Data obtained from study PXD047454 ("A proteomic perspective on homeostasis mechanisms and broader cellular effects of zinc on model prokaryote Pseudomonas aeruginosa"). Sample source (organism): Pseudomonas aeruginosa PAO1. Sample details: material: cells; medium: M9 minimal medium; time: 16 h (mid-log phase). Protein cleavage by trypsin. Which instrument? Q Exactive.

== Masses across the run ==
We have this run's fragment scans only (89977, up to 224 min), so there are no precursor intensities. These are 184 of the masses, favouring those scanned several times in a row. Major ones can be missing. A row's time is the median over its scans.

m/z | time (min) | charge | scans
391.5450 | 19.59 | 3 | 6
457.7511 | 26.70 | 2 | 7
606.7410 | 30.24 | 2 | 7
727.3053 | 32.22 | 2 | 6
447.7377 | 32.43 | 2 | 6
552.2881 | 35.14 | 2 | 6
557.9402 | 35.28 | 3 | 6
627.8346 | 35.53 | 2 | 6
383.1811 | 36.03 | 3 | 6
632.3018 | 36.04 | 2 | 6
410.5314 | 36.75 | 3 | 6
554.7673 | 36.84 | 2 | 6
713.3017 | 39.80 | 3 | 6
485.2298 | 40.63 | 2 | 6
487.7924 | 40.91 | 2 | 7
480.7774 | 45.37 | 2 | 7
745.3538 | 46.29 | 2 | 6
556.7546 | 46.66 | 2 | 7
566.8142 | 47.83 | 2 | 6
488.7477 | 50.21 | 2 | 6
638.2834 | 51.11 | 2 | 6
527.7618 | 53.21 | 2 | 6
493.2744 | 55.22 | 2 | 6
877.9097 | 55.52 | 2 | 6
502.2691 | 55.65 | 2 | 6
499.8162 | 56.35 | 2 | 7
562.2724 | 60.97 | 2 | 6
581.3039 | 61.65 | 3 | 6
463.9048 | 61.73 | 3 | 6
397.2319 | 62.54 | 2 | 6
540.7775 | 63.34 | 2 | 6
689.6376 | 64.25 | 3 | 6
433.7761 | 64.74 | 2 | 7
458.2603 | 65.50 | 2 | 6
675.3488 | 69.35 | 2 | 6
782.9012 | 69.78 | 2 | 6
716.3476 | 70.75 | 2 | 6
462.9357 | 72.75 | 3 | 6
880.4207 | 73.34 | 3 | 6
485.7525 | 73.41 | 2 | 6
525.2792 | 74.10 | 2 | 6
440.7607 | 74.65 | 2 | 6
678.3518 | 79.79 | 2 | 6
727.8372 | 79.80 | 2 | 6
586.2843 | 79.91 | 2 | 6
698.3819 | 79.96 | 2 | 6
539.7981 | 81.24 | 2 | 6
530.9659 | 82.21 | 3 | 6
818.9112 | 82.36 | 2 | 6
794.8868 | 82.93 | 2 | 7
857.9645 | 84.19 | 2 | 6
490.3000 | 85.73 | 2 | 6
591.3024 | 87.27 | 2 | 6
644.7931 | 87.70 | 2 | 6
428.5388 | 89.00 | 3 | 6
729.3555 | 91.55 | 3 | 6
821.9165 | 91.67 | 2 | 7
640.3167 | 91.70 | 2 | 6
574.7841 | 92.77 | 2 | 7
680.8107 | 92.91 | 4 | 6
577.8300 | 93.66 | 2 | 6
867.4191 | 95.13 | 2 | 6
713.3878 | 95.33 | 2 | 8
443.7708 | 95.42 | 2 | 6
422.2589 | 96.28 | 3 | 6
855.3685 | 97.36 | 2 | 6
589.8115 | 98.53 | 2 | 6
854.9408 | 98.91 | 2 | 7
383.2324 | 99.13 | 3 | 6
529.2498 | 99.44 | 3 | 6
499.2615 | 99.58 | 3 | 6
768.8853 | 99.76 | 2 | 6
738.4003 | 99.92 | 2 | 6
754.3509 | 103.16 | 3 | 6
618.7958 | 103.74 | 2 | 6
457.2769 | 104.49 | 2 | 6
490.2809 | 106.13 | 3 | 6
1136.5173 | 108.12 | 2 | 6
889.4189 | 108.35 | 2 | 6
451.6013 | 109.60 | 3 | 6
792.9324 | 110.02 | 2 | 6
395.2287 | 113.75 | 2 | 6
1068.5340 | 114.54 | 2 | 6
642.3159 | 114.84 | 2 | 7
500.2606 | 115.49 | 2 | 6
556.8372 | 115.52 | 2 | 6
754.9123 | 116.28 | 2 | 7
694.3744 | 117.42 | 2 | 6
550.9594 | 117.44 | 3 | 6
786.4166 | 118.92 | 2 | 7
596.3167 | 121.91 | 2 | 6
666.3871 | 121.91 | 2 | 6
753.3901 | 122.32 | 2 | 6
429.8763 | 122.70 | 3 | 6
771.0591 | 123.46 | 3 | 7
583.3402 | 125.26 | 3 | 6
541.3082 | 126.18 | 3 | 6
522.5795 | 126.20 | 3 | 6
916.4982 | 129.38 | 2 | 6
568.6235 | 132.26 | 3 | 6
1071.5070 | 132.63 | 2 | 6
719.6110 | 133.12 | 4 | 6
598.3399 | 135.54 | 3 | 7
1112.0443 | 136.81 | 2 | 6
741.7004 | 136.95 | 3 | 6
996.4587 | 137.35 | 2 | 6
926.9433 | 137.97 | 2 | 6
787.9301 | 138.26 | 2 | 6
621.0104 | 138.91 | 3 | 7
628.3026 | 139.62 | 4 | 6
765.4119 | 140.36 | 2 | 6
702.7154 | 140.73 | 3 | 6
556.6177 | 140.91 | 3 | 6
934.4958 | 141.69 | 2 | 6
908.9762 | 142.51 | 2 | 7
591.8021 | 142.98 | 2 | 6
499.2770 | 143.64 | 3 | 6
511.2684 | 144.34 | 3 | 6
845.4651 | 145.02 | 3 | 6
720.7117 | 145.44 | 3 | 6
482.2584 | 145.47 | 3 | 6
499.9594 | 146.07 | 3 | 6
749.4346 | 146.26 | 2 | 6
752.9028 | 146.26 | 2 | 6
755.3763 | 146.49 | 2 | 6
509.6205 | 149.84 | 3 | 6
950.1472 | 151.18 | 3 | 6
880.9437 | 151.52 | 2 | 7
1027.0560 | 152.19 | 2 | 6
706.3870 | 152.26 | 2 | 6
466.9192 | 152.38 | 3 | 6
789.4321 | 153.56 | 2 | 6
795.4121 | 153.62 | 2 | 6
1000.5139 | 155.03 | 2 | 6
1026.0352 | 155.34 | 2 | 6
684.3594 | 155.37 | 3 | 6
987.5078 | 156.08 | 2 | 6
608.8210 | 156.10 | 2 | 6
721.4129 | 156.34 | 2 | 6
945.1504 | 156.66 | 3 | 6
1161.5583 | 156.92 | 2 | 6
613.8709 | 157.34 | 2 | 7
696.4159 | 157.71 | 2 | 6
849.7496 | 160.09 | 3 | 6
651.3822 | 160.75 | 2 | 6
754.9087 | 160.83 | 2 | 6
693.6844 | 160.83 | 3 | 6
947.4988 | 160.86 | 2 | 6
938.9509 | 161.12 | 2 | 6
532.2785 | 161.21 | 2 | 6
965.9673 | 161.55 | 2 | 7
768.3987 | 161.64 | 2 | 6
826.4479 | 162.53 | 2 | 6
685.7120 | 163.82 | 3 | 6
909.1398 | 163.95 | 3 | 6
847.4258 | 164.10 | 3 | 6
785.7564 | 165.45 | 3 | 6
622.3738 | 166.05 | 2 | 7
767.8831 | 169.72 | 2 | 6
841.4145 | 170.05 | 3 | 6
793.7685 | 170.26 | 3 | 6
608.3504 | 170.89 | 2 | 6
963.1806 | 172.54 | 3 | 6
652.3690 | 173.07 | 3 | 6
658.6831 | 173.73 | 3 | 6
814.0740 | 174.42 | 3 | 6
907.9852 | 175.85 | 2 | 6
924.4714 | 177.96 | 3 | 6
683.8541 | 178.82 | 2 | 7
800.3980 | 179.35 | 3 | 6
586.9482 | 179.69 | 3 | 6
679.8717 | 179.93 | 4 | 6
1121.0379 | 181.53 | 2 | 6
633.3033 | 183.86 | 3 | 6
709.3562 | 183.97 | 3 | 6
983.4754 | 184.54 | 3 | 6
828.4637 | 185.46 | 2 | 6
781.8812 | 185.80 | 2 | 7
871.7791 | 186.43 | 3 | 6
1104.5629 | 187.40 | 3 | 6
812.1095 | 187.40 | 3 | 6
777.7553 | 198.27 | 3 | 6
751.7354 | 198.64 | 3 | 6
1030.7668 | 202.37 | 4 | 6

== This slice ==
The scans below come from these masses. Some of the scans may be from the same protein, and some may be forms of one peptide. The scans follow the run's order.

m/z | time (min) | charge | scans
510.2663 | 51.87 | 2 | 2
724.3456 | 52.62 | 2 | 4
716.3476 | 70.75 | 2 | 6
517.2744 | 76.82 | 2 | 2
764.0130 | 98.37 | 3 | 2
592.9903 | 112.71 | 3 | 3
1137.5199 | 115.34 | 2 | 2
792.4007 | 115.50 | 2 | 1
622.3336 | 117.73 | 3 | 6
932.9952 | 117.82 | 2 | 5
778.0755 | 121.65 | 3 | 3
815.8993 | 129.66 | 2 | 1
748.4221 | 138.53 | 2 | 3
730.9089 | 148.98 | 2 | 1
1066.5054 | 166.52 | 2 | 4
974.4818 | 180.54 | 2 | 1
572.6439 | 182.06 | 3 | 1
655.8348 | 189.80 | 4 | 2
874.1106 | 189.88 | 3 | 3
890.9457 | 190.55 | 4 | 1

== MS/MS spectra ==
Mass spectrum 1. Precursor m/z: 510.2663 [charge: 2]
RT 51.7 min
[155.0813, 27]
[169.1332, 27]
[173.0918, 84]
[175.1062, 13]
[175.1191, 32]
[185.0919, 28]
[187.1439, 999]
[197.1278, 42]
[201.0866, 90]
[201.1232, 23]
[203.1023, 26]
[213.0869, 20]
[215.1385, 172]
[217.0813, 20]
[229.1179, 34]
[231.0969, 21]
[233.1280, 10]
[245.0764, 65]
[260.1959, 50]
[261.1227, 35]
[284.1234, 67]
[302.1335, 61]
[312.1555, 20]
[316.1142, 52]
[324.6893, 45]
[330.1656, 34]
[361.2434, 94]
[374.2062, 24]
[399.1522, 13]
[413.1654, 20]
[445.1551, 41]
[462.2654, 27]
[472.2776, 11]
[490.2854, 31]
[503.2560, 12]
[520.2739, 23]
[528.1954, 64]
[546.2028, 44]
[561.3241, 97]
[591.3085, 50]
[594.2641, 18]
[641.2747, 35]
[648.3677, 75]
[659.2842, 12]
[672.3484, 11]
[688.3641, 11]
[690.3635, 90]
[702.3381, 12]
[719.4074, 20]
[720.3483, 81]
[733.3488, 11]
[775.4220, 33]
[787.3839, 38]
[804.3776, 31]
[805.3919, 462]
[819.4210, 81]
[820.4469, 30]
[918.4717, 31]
Match: TLDEAETIK
Probability correct: 99%
From: Iron-sulfur cluster assembly scaffold protein IscU (iscU, Q9HXI9)
Identified fragments: 187.1439 = a2; 805.3919 = y7; 215.1385 = b2; 561.3241 = y5; 361.2434 = y3; 201.0866 = internal-EA; 690.3635 = y6; 173.0918 = internal-EA-CO; 284.1234 = internal-AET-H2O; 245.0764 = internal-DE; 302.1335 = internal-AET; 316.1142 = internal-DEA; 260.1959 = y2; 197.1278 = b2-H2O; 445.1551 = internal-DEAE; 787.3839 = y7-H2O; 641.2747 = b6-H2O; 229.1179 = internal-LD; 330.1656 = b3; 490.2854 = y4; 918.4717 = y8; 201.1232 = internal-LD-CO; 231.0969 = internal-ET; 213.0869 = internal-ET-H2O; 312.1555 = b3-H2O; 217.0813 = internal-DE-CO; 659.2842 = b6; 672.3484 = y6-H2O; 472.2776 = y4-H2O
Likely also present: TTVEESLSR/2 at m/z 511.26, with 175.1191 = y1; 203.1023 = b2; 462.2654 = y4; 591.3085 = y5; 720.3483 = y6; 819.4210 = y7

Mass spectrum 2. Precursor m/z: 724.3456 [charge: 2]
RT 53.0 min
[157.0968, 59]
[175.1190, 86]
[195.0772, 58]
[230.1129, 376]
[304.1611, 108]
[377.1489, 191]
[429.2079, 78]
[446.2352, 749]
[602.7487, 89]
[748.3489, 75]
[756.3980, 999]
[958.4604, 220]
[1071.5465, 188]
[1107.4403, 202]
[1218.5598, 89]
Match: TQM(ox)LSDPNVPSSR
Probability correct: 99%
From: BON domain-containing protein (PA4426, Q9HVY9)
Identified fragments: 756.3980 = y7; 446.2352 = y4; 230.1129 = b2; 958.4604 = y9; 377.1489 = b3; 1071.5465 = y10; 175.1190 = y1; 429.2079 = y4-NH3

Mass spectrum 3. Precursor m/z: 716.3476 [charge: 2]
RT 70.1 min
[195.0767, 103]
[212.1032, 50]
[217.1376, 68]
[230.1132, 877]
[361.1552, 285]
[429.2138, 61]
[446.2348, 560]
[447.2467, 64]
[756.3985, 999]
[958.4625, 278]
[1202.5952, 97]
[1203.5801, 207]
Compared with scan 2, the neutral mass is about 16.00 Da lighter. The peaks in common include scan 2's b2, y4, y7 and y9. Moved by the same mass: scan 2's b3 to 361.1552.
Match: TQMLSDPNVPSSR
Probability correct: 90%
From: BON domain-containing protein (PA4426, Q9HVY9)
Identified fragments: 756.3985 = y7; 230.1132 = b2; 446.2348 = y4; 361.1552 = b3; 958.4625 = y9; 1202.5952 = y11; 429.2138 = y4-NH3; 212.1032 = b2-H2O

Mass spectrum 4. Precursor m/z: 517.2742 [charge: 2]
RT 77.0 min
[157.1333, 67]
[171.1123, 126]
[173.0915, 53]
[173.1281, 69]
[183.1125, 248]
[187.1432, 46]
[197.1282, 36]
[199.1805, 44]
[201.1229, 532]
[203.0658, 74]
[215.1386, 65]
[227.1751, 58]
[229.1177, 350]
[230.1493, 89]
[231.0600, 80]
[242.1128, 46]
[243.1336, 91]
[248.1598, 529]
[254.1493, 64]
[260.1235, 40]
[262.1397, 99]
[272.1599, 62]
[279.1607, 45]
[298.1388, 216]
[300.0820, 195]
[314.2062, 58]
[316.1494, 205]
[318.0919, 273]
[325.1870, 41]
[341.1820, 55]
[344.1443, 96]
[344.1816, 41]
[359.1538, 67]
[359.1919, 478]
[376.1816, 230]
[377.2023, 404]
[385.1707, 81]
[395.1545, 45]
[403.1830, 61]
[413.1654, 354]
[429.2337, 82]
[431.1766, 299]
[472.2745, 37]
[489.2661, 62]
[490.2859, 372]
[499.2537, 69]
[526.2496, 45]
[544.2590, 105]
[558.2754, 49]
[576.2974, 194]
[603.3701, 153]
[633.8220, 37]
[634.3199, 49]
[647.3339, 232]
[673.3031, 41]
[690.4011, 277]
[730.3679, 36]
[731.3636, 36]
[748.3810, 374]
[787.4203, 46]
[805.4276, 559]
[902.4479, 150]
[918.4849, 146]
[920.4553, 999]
Match: IDDSLIETK
Probability correct: 99%
From: BON domain-containing protein (PA4426, Q9HVY9)
Identified fragments: 920.4553 = y8; 805.4276 = y7; 201.1229 = a2; 248.1598 = y2; 359.1919 = y3-H2O; 377.2023 = y3; 490.2859 = y4; 413.1654 = b4-H2O; 229.1177 = b2; 431.1766 = b4; 690.4011 = y6; 318.0919 = internal-DDS; 316.1494 = a3; 300.0820 = internal-DDS-H2O; 603.3701 = y5; 902.4479 = y8-H2O; 544.2590 = b5; 344.1443 = b3; 243.1336 = internal-IE; 230.1493 = y2-H2O; 429.2337 = internal-DSLI; 231.0600 = internal-DD; 203.0658 = internal-DS; 215.1386 = internal-IE-CO; 403.1830 = a4; 314.2062 = internal-SLI; 227.1751 = internal-LI; 787.4203 = y7-H2O; 526.2496 = b5-H2O; 199.1805 = internal-LI-CO; 344.1816 = internal-IET; 472.2745 = y4-H2O
Likely also present: LGITASINDK/2 at m/z 516.29, with 171.1123 = b2; 262.1397 = y2; 376.1816 = y3; 489.2661 = y4; 576.2974 = y5; 647.3339 = y6; 748.3810 = y7; 918.4849 = y9

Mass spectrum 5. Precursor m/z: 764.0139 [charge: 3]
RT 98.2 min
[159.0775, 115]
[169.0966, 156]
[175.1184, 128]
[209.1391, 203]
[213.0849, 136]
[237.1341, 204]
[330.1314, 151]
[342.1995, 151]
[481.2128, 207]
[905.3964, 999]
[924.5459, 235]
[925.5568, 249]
Match: LDAADPNVGTGM(ox)VGAPAC(cam)GDVMR
Probability correct: 60%
Alternative assignments: something unlisted - 40%
From: Iron-sulfur cluster assembly scaffold protein IscU (iscU, Q9HXI9), if the peptide is right
Identified fragments: 905.3964 = y8; 175.1184 = y1

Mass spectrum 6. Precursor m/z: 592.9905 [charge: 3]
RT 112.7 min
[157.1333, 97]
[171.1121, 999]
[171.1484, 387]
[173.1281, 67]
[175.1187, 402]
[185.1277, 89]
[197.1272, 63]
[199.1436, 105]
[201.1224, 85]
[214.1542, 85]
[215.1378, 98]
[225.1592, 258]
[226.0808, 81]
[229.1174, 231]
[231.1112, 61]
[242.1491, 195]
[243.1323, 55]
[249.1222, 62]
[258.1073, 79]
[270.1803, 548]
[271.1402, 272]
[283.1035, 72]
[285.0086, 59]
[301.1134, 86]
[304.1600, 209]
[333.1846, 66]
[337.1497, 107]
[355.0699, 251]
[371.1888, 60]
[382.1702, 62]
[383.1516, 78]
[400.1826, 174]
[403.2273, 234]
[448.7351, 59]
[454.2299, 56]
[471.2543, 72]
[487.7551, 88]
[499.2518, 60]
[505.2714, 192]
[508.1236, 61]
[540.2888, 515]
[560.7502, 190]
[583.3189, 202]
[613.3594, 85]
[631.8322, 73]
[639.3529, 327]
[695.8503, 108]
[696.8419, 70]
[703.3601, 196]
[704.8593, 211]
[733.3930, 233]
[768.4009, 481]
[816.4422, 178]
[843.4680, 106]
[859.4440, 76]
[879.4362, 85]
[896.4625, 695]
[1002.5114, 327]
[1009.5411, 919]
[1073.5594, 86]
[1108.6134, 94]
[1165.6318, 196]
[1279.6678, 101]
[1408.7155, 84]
Match: VAVVENGVLQEVHVER
Probability correct: 99%
From: Ribonuclease G (cafA, Q9HVU4)
Identified fragments: 171.1121 = b2; 1009.5411 = y8; 896.4625 = y7; 270.1803 = b3; 540.2888 = y4; 768.4009 = y6; 175.1187 = y1; 171.1484 = internal-VV-CO; 639.3529 = y5; 271.1402 = internal-NGV; 403.2273 = y3; 229.1174 = internal-VE; 704.8593 = y12^2+; 304.1600 = y2; 583.3189 = y10^2+; 1165.6318 = y10; 242.1491 = internal-LQ; 505.2714 = y8^2+; 400.1826 = internal-VENG; 695.8503 = y12-H2O^2+; 199.1436 = internal-VV; 1279.6678 = y11; 1108.6134 = y9; 301.1134 = internal-ENG; 201.1224 = internal-VE-CO; 214.1542 = internal-LQ-CO; 879.4362 = y7-NH3; 1408.7155 = y12; 258.1073 = internal-QE; 631.8322 = y11-NH3^2+; 283.1035 = internal-ENG-H2O; 371.1888 = internal-LQE; 448.7351 = y7^2+

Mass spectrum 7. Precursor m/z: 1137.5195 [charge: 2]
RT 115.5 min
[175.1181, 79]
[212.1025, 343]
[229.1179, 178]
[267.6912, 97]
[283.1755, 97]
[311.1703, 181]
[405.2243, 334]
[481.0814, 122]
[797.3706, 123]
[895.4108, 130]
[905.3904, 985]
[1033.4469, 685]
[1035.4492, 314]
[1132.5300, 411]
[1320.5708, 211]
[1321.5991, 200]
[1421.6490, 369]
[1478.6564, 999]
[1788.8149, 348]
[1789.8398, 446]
Match: LDAADPNVGTGMVGAPAC(cam)GDVMR
Probability correct: 90%
From: Iron-sulfur cluster assembly scaffold protein IscU (iscU, Q9HXI9)
Identified fragments: 1478.6564 = y15; 905.3904 = y8; 1033.4469 = y10; 1132.5300 = y11; 1421.6490 = y14; 1788.8149 = y18; 212.1025 = internal-PN; 405.2243 = y3; 1320.5708 = y13; 311.1703 = internal-PNV; 229.1179 = b2; 175.1181 = y1

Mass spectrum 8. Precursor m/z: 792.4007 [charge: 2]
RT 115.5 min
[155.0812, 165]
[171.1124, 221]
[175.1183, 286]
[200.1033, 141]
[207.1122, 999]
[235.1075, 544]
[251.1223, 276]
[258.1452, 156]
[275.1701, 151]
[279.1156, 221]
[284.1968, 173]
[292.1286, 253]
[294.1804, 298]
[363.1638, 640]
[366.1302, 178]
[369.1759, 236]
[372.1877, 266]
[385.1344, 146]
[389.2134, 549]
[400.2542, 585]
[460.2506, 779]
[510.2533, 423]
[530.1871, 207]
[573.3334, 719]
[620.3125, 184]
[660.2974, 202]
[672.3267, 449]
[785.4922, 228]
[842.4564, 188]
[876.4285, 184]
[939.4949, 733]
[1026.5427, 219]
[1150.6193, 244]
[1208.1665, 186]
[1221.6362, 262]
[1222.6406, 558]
Match: AYQADSYLVLANQK
Probability correct: 90%
From: Ribonuclease G (cafA, Q9HVU4)
Identified fragments: 207.1122 = a2; 460.2506 = y4; 573.3334 = y5; 363.1638 = b3; 389.2134 = y3; 235.1075 = b2; 372.1877 = y3-NH3; 1221.6362 = y11; 292.1286 = internal-YQ; 1150.6193 = y10; 785.4922 = y7; 366.1302 = internal-DSY; 284.1968 = internal-VLA; 258.1452 = y2-NH3; 275.1701 = y2; 200.1033 = internal-QA

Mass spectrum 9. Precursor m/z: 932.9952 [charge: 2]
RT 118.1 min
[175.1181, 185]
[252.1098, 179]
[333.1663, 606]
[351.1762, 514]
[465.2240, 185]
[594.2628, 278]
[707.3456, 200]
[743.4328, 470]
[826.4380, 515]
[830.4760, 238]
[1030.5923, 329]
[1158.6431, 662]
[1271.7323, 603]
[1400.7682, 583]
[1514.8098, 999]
Match: NVHNELQVTSPSSLLAR
Probability correct: 99%
From: BON domain-containing protein (PA4426, Q9HVY9)
Identified fragments: 1514.8098 = y14; 1158.6431 = y11; 333.1663 = b3-H2O; 1271.7323 = y12; 1400.7682 = y13; 826.4380 = y15^2+; 351.1762 = b3; 743.4328 = y7; 1030.5923 = y10; 594.2628 = b5; 830.4760 = y8; 707.3456 = b6; 175.1181 = y1; 465.2240 = b4; 252.1098 = internal-HN

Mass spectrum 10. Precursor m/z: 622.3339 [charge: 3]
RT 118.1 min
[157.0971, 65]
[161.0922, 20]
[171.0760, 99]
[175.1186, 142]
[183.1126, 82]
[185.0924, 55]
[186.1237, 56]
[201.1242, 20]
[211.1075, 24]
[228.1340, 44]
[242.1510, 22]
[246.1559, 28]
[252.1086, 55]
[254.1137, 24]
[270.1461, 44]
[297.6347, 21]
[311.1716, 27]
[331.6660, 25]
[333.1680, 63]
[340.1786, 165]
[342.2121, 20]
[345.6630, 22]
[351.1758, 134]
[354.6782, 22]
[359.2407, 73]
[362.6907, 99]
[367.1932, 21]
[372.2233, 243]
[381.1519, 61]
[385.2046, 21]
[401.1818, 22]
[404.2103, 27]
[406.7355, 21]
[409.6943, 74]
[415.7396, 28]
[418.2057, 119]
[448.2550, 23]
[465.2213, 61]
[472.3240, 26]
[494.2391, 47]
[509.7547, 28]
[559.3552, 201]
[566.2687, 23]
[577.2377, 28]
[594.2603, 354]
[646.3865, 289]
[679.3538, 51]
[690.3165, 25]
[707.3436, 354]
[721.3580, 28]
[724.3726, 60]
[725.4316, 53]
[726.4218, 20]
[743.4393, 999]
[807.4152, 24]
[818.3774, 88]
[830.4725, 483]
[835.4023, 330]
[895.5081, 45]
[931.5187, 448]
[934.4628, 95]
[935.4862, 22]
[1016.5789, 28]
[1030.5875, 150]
The same neutral mass as scan 9, in a different charge state and at about the same time. Recurring here: scan 9's b3, b4, b5, b6, y1, y7, y8 and y10.
Match: NVHNELQVTSPSSLLAR
Probability correct: 99%
From: BON domain-containing protein (PA4426, Q9HVY9)
Identified fragments: 743.4393 = y7; 830.4725 = y8; 931.5187 = y9; 594.2603 = b5; 707.3436 = b6; 835.4023 = b7; 646.3865 = y6; 372.2233 = y7^2+; 559.3552 = y5; 1030.5875 = y10; 175.1186 = y1; 351.1758 = b3; 418.2057 = b7^2+; 818.3774 = b7-NH3; 183.1126 = internal-VT-H2O; 409.6943 = b7-NH3^2+; 359.2407 = y3; 157.0971 = internal-SP-CO; 333.1680 = b3-H2O; 465.2213 = b4; 381.1519 = internal-HNE; 186.1237 = a2; 185.0924 = internal-SP; 252.1086 = internal-HN; 725.4316 = y7-H2O; 679.3538 = a6; 228.1340 = internal-QV; 577.2377 = b5-NH3; 509.7547 = b9-NH3^2+; 415.7396 = y8^2+; 246.1559 = y2; 472.3240 = y4; 690.3165 = b6-NH3; 566.2687 = a5; 345.6630 = b6-NH3^2+; 242.1510 = internal-LQ; 297.6347 = b5^2+; 406.7355 = y8-H2O^2+; 385.2046 = internal-VTSP; 201.1242 = internal-VT; 342.2121 = y3-NH3

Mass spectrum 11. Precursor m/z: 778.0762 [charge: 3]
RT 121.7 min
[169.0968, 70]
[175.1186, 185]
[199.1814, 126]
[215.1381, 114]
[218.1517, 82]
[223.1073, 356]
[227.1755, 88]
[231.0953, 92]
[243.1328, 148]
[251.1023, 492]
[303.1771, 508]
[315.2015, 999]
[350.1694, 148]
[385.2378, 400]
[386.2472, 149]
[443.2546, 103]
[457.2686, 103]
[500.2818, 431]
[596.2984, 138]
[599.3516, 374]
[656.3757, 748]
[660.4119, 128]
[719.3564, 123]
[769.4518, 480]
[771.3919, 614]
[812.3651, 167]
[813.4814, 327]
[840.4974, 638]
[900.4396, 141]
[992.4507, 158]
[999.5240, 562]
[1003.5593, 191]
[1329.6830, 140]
Match: no reliable match

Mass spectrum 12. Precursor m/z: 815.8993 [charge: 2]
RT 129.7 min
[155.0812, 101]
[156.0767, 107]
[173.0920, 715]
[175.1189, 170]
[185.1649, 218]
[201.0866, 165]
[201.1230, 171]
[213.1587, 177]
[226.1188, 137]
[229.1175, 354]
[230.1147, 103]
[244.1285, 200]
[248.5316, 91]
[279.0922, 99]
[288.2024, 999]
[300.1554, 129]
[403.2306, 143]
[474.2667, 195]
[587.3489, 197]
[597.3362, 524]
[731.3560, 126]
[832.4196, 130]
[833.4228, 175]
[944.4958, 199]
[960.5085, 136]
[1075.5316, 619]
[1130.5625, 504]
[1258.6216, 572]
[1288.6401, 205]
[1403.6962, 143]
Match: TAAEGAGEDEILADIR
Probability correct: 99%
From: Ribonuclease G (cafA, Q9HVU4)
Identified fragments: 288.2024 = y2; 173.0920 = b2; 1258.6216 = y12; 1130.5625 = y10; 229.1175 = internal-DI; 244.1285 = b3; 944.4958 = y8; 587.3489 = y5; 474.2667 = y4; 201.1230 = internal-DI-CO; 175.1189 = y1; 201.0866 = internal-AE; 403.2306 = y3; 226.1188 = b3-H2O; 300.1554 = internal-LAD; 155.0812 = b2-H2O

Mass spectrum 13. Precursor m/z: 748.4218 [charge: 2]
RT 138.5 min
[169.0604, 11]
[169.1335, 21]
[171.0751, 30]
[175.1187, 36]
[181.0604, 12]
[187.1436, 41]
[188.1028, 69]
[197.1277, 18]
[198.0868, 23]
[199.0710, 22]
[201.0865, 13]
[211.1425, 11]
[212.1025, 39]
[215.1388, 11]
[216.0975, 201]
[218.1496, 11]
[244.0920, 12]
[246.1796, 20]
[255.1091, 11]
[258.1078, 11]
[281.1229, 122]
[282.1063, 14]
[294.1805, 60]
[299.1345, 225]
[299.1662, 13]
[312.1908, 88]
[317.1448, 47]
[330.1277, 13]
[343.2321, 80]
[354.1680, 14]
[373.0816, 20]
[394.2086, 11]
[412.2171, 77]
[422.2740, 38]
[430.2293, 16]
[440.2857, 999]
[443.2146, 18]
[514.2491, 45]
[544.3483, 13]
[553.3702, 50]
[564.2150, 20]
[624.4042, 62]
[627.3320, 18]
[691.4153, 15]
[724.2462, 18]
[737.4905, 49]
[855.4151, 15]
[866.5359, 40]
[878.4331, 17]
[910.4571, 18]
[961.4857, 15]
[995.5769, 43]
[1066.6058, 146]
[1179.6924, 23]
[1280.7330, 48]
Match: NTTIAEELALPPVK
Probability correct: 99%
From: Iron-sulfur cluster assembly scaffold protein IscU (iscU, Q9HXI9)
Identified fragments: 440.2857 = y4; 299.1345 = b3-H2O; 216.0975 = b2; 1066.6058 = y10; 343.2321 = y3; 412.2171 = b4-H2O; 188.1028 = a2; 624.4042 = y6; 294.1805 = internal-PPV; 553.3702 = y5; 737.4905 = y7; 1280.7330 = y12; 317.1448 = b3; 995.5769 = y9; 187.1436 = internal-TI-CO; 866.5359 = y8; 422.2740 = y4-H2O; 198.0868 = b2-H2O; 1179.6924 = y11; 199.0710 = b2-NH3; 169.1335 = internal-PV-CO; 246.1796 = y2; 197.1277 = internal-PV; 443.2146 = internal-IAEE; 430.2293 = b4; 855.4151 = b8-NH3; 201.0865 = internal-AE; 330.1277 = internal-AEE; 215.1388 = internal-TI; 211.1425 = internal-LP

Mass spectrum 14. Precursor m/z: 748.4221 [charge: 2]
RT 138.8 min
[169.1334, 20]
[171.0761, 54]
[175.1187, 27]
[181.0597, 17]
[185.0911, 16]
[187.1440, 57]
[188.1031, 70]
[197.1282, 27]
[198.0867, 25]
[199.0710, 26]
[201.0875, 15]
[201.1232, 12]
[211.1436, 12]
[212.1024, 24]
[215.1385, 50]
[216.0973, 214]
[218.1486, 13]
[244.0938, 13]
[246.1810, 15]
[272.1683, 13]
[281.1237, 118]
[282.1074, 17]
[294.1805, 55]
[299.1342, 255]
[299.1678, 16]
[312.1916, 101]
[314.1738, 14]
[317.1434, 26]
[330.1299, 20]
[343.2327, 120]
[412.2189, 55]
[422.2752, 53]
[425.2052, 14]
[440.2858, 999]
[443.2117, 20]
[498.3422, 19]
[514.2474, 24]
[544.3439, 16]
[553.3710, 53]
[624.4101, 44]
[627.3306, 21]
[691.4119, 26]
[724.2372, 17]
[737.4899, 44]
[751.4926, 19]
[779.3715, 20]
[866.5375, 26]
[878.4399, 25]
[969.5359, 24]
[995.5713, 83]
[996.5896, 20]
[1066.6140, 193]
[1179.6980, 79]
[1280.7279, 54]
Same precursor as scan 13 and at about the same time. Shared peaks include scan 13's y5, y6, y7, y8, y9, y10, y11 and y12.
Match: NTTIAEELALPPVK
Probability correct: 99%
From: Iron-sulfur cluster assembly scaffold protein IscU (iscU, Q9HXI9)
Identified fragments: 440.2858 = y4; 299.1342 = b3-H2O; 216.0973 = b2; 1066.6140 = y10; 343.2327 = y3; 995.5713 = y9; 1179.6980 = y11; 188.1031 = a2; 187.1440 = internal-TI-CO; 412.2189 = b4-H2O; 294.1805 = internal-PPV; 1280.7279 = y12; 553.3710 = y5; 422.2752 = y4-H2O; 215.1385 = internal-TI; 737.4899 = y7; 624.4101 = y6; 197.1282 = internal-PV; 866.5375 = y8; 317.1434 = b3; 199.0710 = b2-NH3; 198.0867 = b2-H2O; 330.1299 = internal-AEE; 169.1334 = internal-PV-CO; 443.2117 = internal-IAEE; 201.0875 = internal-AE; 246.1810 = y2; 211.1436 = internal-LP

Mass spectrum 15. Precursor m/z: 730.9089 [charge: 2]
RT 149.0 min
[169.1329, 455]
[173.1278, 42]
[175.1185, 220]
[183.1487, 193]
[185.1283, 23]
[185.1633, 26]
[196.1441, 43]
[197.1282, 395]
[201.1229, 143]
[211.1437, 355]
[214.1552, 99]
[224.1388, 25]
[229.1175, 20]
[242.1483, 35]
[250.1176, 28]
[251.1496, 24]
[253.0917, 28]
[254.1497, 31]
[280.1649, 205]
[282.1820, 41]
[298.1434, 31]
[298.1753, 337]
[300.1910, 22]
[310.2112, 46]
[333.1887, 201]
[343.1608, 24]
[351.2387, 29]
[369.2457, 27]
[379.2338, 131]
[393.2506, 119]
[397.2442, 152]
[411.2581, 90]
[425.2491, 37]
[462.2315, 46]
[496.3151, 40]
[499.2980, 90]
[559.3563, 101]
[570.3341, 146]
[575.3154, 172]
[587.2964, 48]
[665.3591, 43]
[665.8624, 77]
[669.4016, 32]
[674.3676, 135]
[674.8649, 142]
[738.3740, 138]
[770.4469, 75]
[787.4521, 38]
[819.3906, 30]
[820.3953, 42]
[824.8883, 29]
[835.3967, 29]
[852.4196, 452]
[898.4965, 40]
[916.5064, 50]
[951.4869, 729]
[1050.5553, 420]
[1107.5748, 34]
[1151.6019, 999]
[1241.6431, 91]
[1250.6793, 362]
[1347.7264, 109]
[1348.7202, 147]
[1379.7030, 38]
Match: IPVTVVNYLEGTR
Probability correct: 99%
From: Phospholipid/glycerol acyltransferase domain-containing protein (PA0461, Q9I657)
Identified fragments: 1151.6019 = y10; 951.4869 = y8; 169.1329 = internal-PV-CO; 852.4196 = y7; 1050.5553 = y9; 197.1282 = internal-PV; 1250.6793 = y11; 211.1437 = b2; 298.1753 = internal-PVT; 175.1185 = y1; 280.1649 = internal-PVT-H2O; 333.1887 = y3; 183.1487 = a2; 575.3154 = y5; 397.2442 = internal-PVTV; 1348.7202 = y12 iso1; 201.1229 = internal-VT; 674.8649 = y12^2+ iso1; 738.3740 = y6; 674.3676 = y12^2+; 393.2506 = b4-H2O; 1347.7264 = y12; 411.2581 = b4; 665.8624 = y12-NH3^2+; 310.2112 = b3; 462.2315 = y4; 665.3591 = y12-H2O^2+; 173.1278 = internal-VT-CO; 282.1820 = internal-VTV-H2O; 496.3151 = internal-PVTVV; 835.3967 = y7-NH3; 300.1910 = internal-VTV
Likely also present: QLLDGGLLHEDVQTVAGPGLR/3 at m/z 730.06, with 242.1483 = b2; 499.2980 = y5; 570.3341 = y6; 669.4016 = y7; 770.4469 = y8; 1241.6431 = y12

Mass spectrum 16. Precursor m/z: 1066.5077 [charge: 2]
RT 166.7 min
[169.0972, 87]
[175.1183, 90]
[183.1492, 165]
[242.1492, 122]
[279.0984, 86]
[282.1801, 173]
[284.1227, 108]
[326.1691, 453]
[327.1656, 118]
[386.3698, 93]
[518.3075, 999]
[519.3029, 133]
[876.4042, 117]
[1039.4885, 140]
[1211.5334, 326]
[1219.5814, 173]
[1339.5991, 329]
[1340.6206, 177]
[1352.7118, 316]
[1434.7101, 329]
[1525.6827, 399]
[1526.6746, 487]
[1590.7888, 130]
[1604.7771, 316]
Match: PIDPALWQGDYENDPVFR
Probability correct: 90%
From: Phospholipid/glycerol acyltransferase domain-containing protein (PA0461, Q9I657)
Identified fragments: 518.3075 = y4; 1526.6746 = y12 iso1; 326.1691 = b3; 1525.6827 = y12; 1339.5991 = y11; 1211.5334 = y10; 282.1801 = internal-PAL; 183.1492 = a2; 1039.4885 = y8; 876.4042 = y7; 284.1227 = internal-DPA; 175.1183 = y1; 169.0972 = internal-PA; 279.0984 = internal-DY

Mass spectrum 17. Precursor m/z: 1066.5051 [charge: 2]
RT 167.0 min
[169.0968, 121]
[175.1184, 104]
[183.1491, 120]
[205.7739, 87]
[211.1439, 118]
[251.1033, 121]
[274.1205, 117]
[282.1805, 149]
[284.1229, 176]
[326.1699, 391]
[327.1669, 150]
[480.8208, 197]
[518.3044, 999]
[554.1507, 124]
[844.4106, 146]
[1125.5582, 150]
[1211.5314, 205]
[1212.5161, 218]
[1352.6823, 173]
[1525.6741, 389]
Same precursor as scan 16 and at about the same time. Recurring here: scan 16's b3, y1, y4, y10 and y12.
Match: PIDPALWQGDYENDPVFR
Probability correct: 90%
From: Phospholipid/glycerol acyltransferase domain-containing protein (PA0461, Q9I657)
Identified fragments: 518.3044 = y4; 326.1699 = b3; 1525.6741 = y12; 1211.5314 = y10; 284.1229 = internal-DPA; 282.1805 = internal-PAL; 169.0968 = internal-PA; 183.1491 = a2; 211.1439 = b2; 175.1184 = y1

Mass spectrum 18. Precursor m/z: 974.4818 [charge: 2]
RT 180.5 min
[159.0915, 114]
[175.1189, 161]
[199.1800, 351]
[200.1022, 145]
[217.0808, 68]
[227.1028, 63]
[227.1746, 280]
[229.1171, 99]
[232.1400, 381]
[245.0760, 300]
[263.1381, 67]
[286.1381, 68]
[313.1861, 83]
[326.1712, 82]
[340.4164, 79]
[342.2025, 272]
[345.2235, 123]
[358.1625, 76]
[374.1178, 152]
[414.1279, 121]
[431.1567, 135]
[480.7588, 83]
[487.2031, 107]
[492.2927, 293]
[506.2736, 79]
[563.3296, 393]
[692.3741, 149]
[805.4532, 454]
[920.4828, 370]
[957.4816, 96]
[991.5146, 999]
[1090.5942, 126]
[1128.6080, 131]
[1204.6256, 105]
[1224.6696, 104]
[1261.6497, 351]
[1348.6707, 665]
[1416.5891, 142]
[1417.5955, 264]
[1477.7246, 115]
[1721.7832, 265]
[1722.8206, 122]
Match: LLDEESGNVADLEAFIGR
Probability correct: 99%
From: Ribonuclease G (cafA, Q9HVU4)
Identified fragments: 991.5146 = y9; 1348.6707 = y13; 805.4532 = y7; 563.3296 = y5; 232.1400 = y2; 920.4828 = y8; 199.1800 = a2; 1261.6497 = y12; 245.0760 = internal-DE; 492.2927 = y4; 227.1746 = b2; 342.2025 = b3; 1721.7832 = y16; 175.1189 = y1; 374.1178 = internal-DEE; 692.3741 = y6; 1090.5942 = y10; 345.2235 = y3; 1477.7246 = y14; 487.2031 = internal-LDEE; 1204.6256 = y11; 229.1171 = internal-LD; 358.1625 = internal-LDE; 217.0808 = internal-ES; 286.1381 = internal-VAD

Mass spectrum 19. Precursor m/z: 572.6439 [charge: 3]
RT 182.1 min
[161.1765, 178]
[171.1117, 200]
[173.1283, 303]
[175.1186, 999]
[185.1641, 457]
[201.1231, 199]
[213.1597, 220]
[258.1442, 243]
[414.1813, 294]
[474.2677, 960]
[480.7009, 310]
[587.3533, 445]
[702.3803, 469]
Match: VLPGMQAAFVDIGLER
Probability correct: 90%
From: Ribonuclease G (cafA, Q9HVU4)
Identified fragments: 175.1186 = y1; 474.2677 = y4; 702.3803 = y6; 185.1641 = a2; 587.3533 = y5; 414.1813 = internal-PGMQ; 213.1597 = b2; 171.1117 = internal-IG

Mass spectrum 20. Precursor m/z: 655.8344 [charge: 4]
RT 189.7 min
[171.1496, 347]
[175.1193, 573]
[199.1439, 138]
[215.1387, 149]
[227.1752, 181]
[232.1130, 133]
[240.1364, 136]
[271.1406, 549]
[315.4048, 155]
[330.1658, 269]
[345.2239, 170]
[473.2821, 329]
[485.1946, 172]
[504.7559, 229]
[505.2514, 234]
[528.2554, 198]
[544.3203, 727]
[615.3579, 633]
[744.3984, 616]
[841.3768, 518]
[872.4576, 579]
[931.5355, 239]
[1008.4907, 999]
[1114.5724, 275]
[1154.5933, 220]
Match: VVTENGIVYMMGLVNQQEAAQAVR
Probability correct: 90%
From: BON domain-containing protein (PA4426, Q9HVY9)
Identified fragments: 544.3203 = y5; 615.3579 = y6; 744.3984 = y7; 872.4576 = y8; 175.1193 = y1; 271.1406 = internal-AAQ; 171.1496 = a2; 473.2821 = y4; 330.1658 = internal-VTE; 345.2239 = y3; 199.1439 = b2

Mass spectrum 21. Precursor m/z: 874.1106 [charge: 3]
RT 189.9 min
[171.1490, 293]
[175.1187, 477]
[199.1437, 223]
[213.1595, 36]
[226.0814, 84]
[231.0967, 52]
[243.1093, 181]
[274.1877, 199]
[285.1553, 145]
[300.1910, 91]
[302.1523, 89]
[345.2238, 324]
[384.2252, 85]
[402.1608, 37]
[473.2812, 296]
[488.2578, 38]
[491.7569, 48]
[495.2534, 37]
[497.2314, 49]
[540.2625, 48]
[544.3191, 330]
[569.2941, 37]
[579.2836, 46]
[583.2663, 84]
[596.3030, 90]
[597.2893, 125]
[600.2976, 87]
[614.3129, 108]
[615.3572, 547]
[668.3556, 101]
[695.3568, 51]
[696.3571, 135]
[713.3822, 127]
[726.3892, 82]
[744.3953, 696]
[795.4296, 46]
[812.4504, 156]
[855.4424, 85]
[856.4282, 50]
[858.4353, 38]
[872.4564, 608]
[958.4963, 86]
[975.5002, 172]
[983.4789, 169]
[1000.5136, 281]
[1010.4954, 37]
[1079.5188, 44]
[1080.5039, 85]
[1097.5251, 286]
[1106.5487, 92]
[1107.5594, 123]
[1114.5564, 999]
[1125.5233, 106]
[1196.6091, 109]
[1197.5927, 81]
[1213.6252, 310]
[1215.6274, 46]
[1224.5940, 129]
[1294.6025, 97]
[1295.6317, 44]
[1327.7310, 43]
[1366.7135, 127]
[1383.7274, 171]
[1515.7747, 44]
The same neutral mass as scan 20, at another charge and at about the same time. Shared peaks include scan 20's b2, y1, y3, y4, y5, y6, y7 and y8.
Match: VVTENGIVYMMGLVNQQEAAQAVR
Probability correct: 99%
From: BON domain-containing protein (PA4426, Q9HVY9)
Identified fragments: 1114.5564 = y10; 744.3953 = y7; 872.4564 = y8; 615.3572 = y6; 175.1187 = y1; 544.3191 = y5; 345.2238 = y3; 1213.6252 = y11; 473.2812 = y4; 171.1490 = a2; 1097.5251 = y10-NH3; 1000.5136 = y9; 199.1437 = b2; 274.1877 = y2; 243.1093 = internal-NQ; 1383.7274 = y13; 983.4789 = y9-NH3; 812.4504 = b8; 285.1553 = internal-NGI; 696.3571 = b7-NH3; 713.3822 = b7; 1366.7135 = y13-NH3; 1107.5594 = b10 iso1; 1196.6091 = y11-NH3; 1294.6025 = b12; 1106.5487 = b10; 300.1910 = b3; 302.1523 = internal-MGL; 600.2976 = b6; 384.2252 = internal-NGIV; 583.2663 = b6-NH3; 726.3892 = y7-H2O; 231.0967 = internal-TE; 491.7569 = y9-H2O^2+; 795.4296 = b8-NH3; 402.1608 = internal-TENG; 213.1595 = internal-IV

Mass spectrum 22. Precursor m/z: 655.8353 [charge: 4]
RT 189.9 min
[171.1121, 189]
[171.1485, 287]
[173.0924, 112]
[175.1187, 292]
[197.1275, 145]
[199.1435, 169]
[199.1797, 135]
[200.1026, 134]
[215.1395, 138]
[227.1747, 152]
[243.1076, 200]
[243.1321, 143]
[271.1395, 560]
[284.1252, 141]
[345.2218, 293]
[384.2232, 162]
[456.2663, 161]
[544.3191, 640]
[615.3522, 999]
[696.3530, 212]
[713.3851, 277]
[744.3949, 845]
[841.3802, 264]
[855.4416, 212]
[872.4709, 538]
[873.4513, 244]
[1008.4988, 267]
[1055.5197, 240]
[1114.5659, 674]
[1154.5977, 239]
The same neutral mass as scan 21, at another charge and at about the same time. The peaks in common include scan 21's b7, y1, y3, y5, y6, y7, y8 and y10.
Match: VVTENGIVYMMGLVNQQEAAQAVR
Probability correct: 90%
From: BON domain-containing protein (PA4426, Q9HVY9)
Identified fragments: 615.3522 = y6; 744.3949 = y7; 1114.5659 = y10; 544.3191 = y5; 271.1395 = internal-AAQ; 872.4709 = y8; 345.2218 = y3; 175.1187 = y1; 171.1485 = a2; 713.3851 = b7; 696.3530 = b7-NH3; 855.4416 = y8-NH3; 243.1076 = internal-NQ; 171.1121 = internal-GI; 199.1435 = b2; 384.2232 = internal-NGIV; 200.1026 = internal-AQ

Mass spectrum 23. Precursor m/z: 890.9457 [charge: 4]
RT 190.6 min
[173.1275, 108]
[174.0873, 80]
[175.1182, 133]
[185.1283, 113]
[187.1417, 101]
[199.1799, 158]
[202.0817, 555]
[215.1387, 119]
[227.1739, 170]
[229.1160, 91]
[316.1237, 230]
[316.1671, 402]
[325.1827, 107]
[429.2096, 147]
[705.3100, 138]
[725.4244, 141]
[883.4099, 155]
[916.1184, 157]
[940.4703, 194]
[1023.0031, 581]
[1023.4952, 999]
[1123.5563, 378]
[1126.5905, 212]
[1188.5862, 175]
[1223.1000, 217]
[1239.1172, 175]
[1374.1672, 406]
Match: none found

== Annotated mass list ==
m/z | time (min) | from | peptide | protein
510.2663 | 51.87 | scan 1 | TLDEAETIK | iscU
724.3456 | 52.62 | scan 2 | TQM(ox)LSDPNVPSSR | BON domain-containing protein (Q9HVY9)
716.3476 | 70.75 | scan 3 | TQMLSDPNVPSSR | BON domain-containing protein (Q9HVY9)
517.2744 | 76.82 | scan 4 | IDDSLIETK | BON domain-containing protein (Q9HVY9)
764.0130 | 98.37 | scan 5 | LDAADPNVGTGM(ox)VGAPAC(cam)GDVMR (uncertain) | iscU, if the peptide is right
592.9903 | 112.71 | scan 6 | VAVVENGVLQEVHVER | cafA
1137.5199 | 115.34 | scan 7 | LDAADPNVGTGMVGAPAC(cam)GDVMR | iscU
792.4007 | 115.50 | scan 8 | AYQADSYLVLANQK | cafA
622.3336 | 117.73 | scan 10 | NVHNELQVTSPSSLLAR | BON domain-containing protein (Q9HVY9)
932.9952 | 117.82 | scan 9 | NVHNELQVTSPSSLLAR | BON domain-containing protein (Q9HVY9)
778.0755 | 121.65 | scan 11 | unknown | -
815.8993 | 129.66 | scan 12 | TAAEGAGEDEILADIR | cafA
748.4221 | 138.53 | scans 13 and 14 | NTTIAEELALPPVK | iscU
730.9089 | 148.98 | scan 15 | IPVTVVNYLEGTR | Phospholipid/glycerol acyltransferase domain-containing protein (Q9I657)
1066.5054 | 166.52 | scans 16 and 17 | PIDPALWQGDYENDPVFR | Phospholipid/glycerol acyltransferase domain-containing protein (Q9I657)
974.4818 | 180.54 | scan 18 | LLDEESGNVADLEAFIGR | cafA
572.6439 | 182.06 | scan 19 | VLPGMQAAFVDIGLER | cafA
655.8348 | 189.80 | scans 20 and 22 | VVTENGIVYMMGLVNQQEAAQAVR | BON domain-containing protein (Q9HVY9)
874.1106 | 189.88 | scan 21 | VVTENGIVYMMGLVNQQEAAQAVR | BON domain-containing protein (Q9HVY9)
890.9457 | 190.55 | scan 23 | unknown | -

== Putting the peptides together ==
- Scans 1, 7, 13 and 14: 3 peptides of Iron-sulfur cluster assembly scaffold protein IscU (iscU, Q9HXI9). These scans cover residues 20-42 and 81-103 of its 128 residues. Scan 5 may belong here too.
- Scans 2, 3, 4, 9, 10, 20, 21 and 22: 4 peptides of BON domain-containing protein (PA4426, Q9HVY9). These scans cover residues 45-53, 107-123, 135-147 and 150-173 of its 192 residues.
- Scans 6, 8, 12, 18 and 19: 5 peptides of Ribonuclease G (cafA, Q9HVU4). These scans cover residues 16-31, 49-64, 168-183, 430-443 and 448-465 of its 485 residues.
- Scans 15, 16 and 17: 2 peptides of Phospholipid/glycerol acyltransferase domain-containing protein (PA0461, Q9I657). These scans cover residues 169-181 and 253-270 of its 295 residues.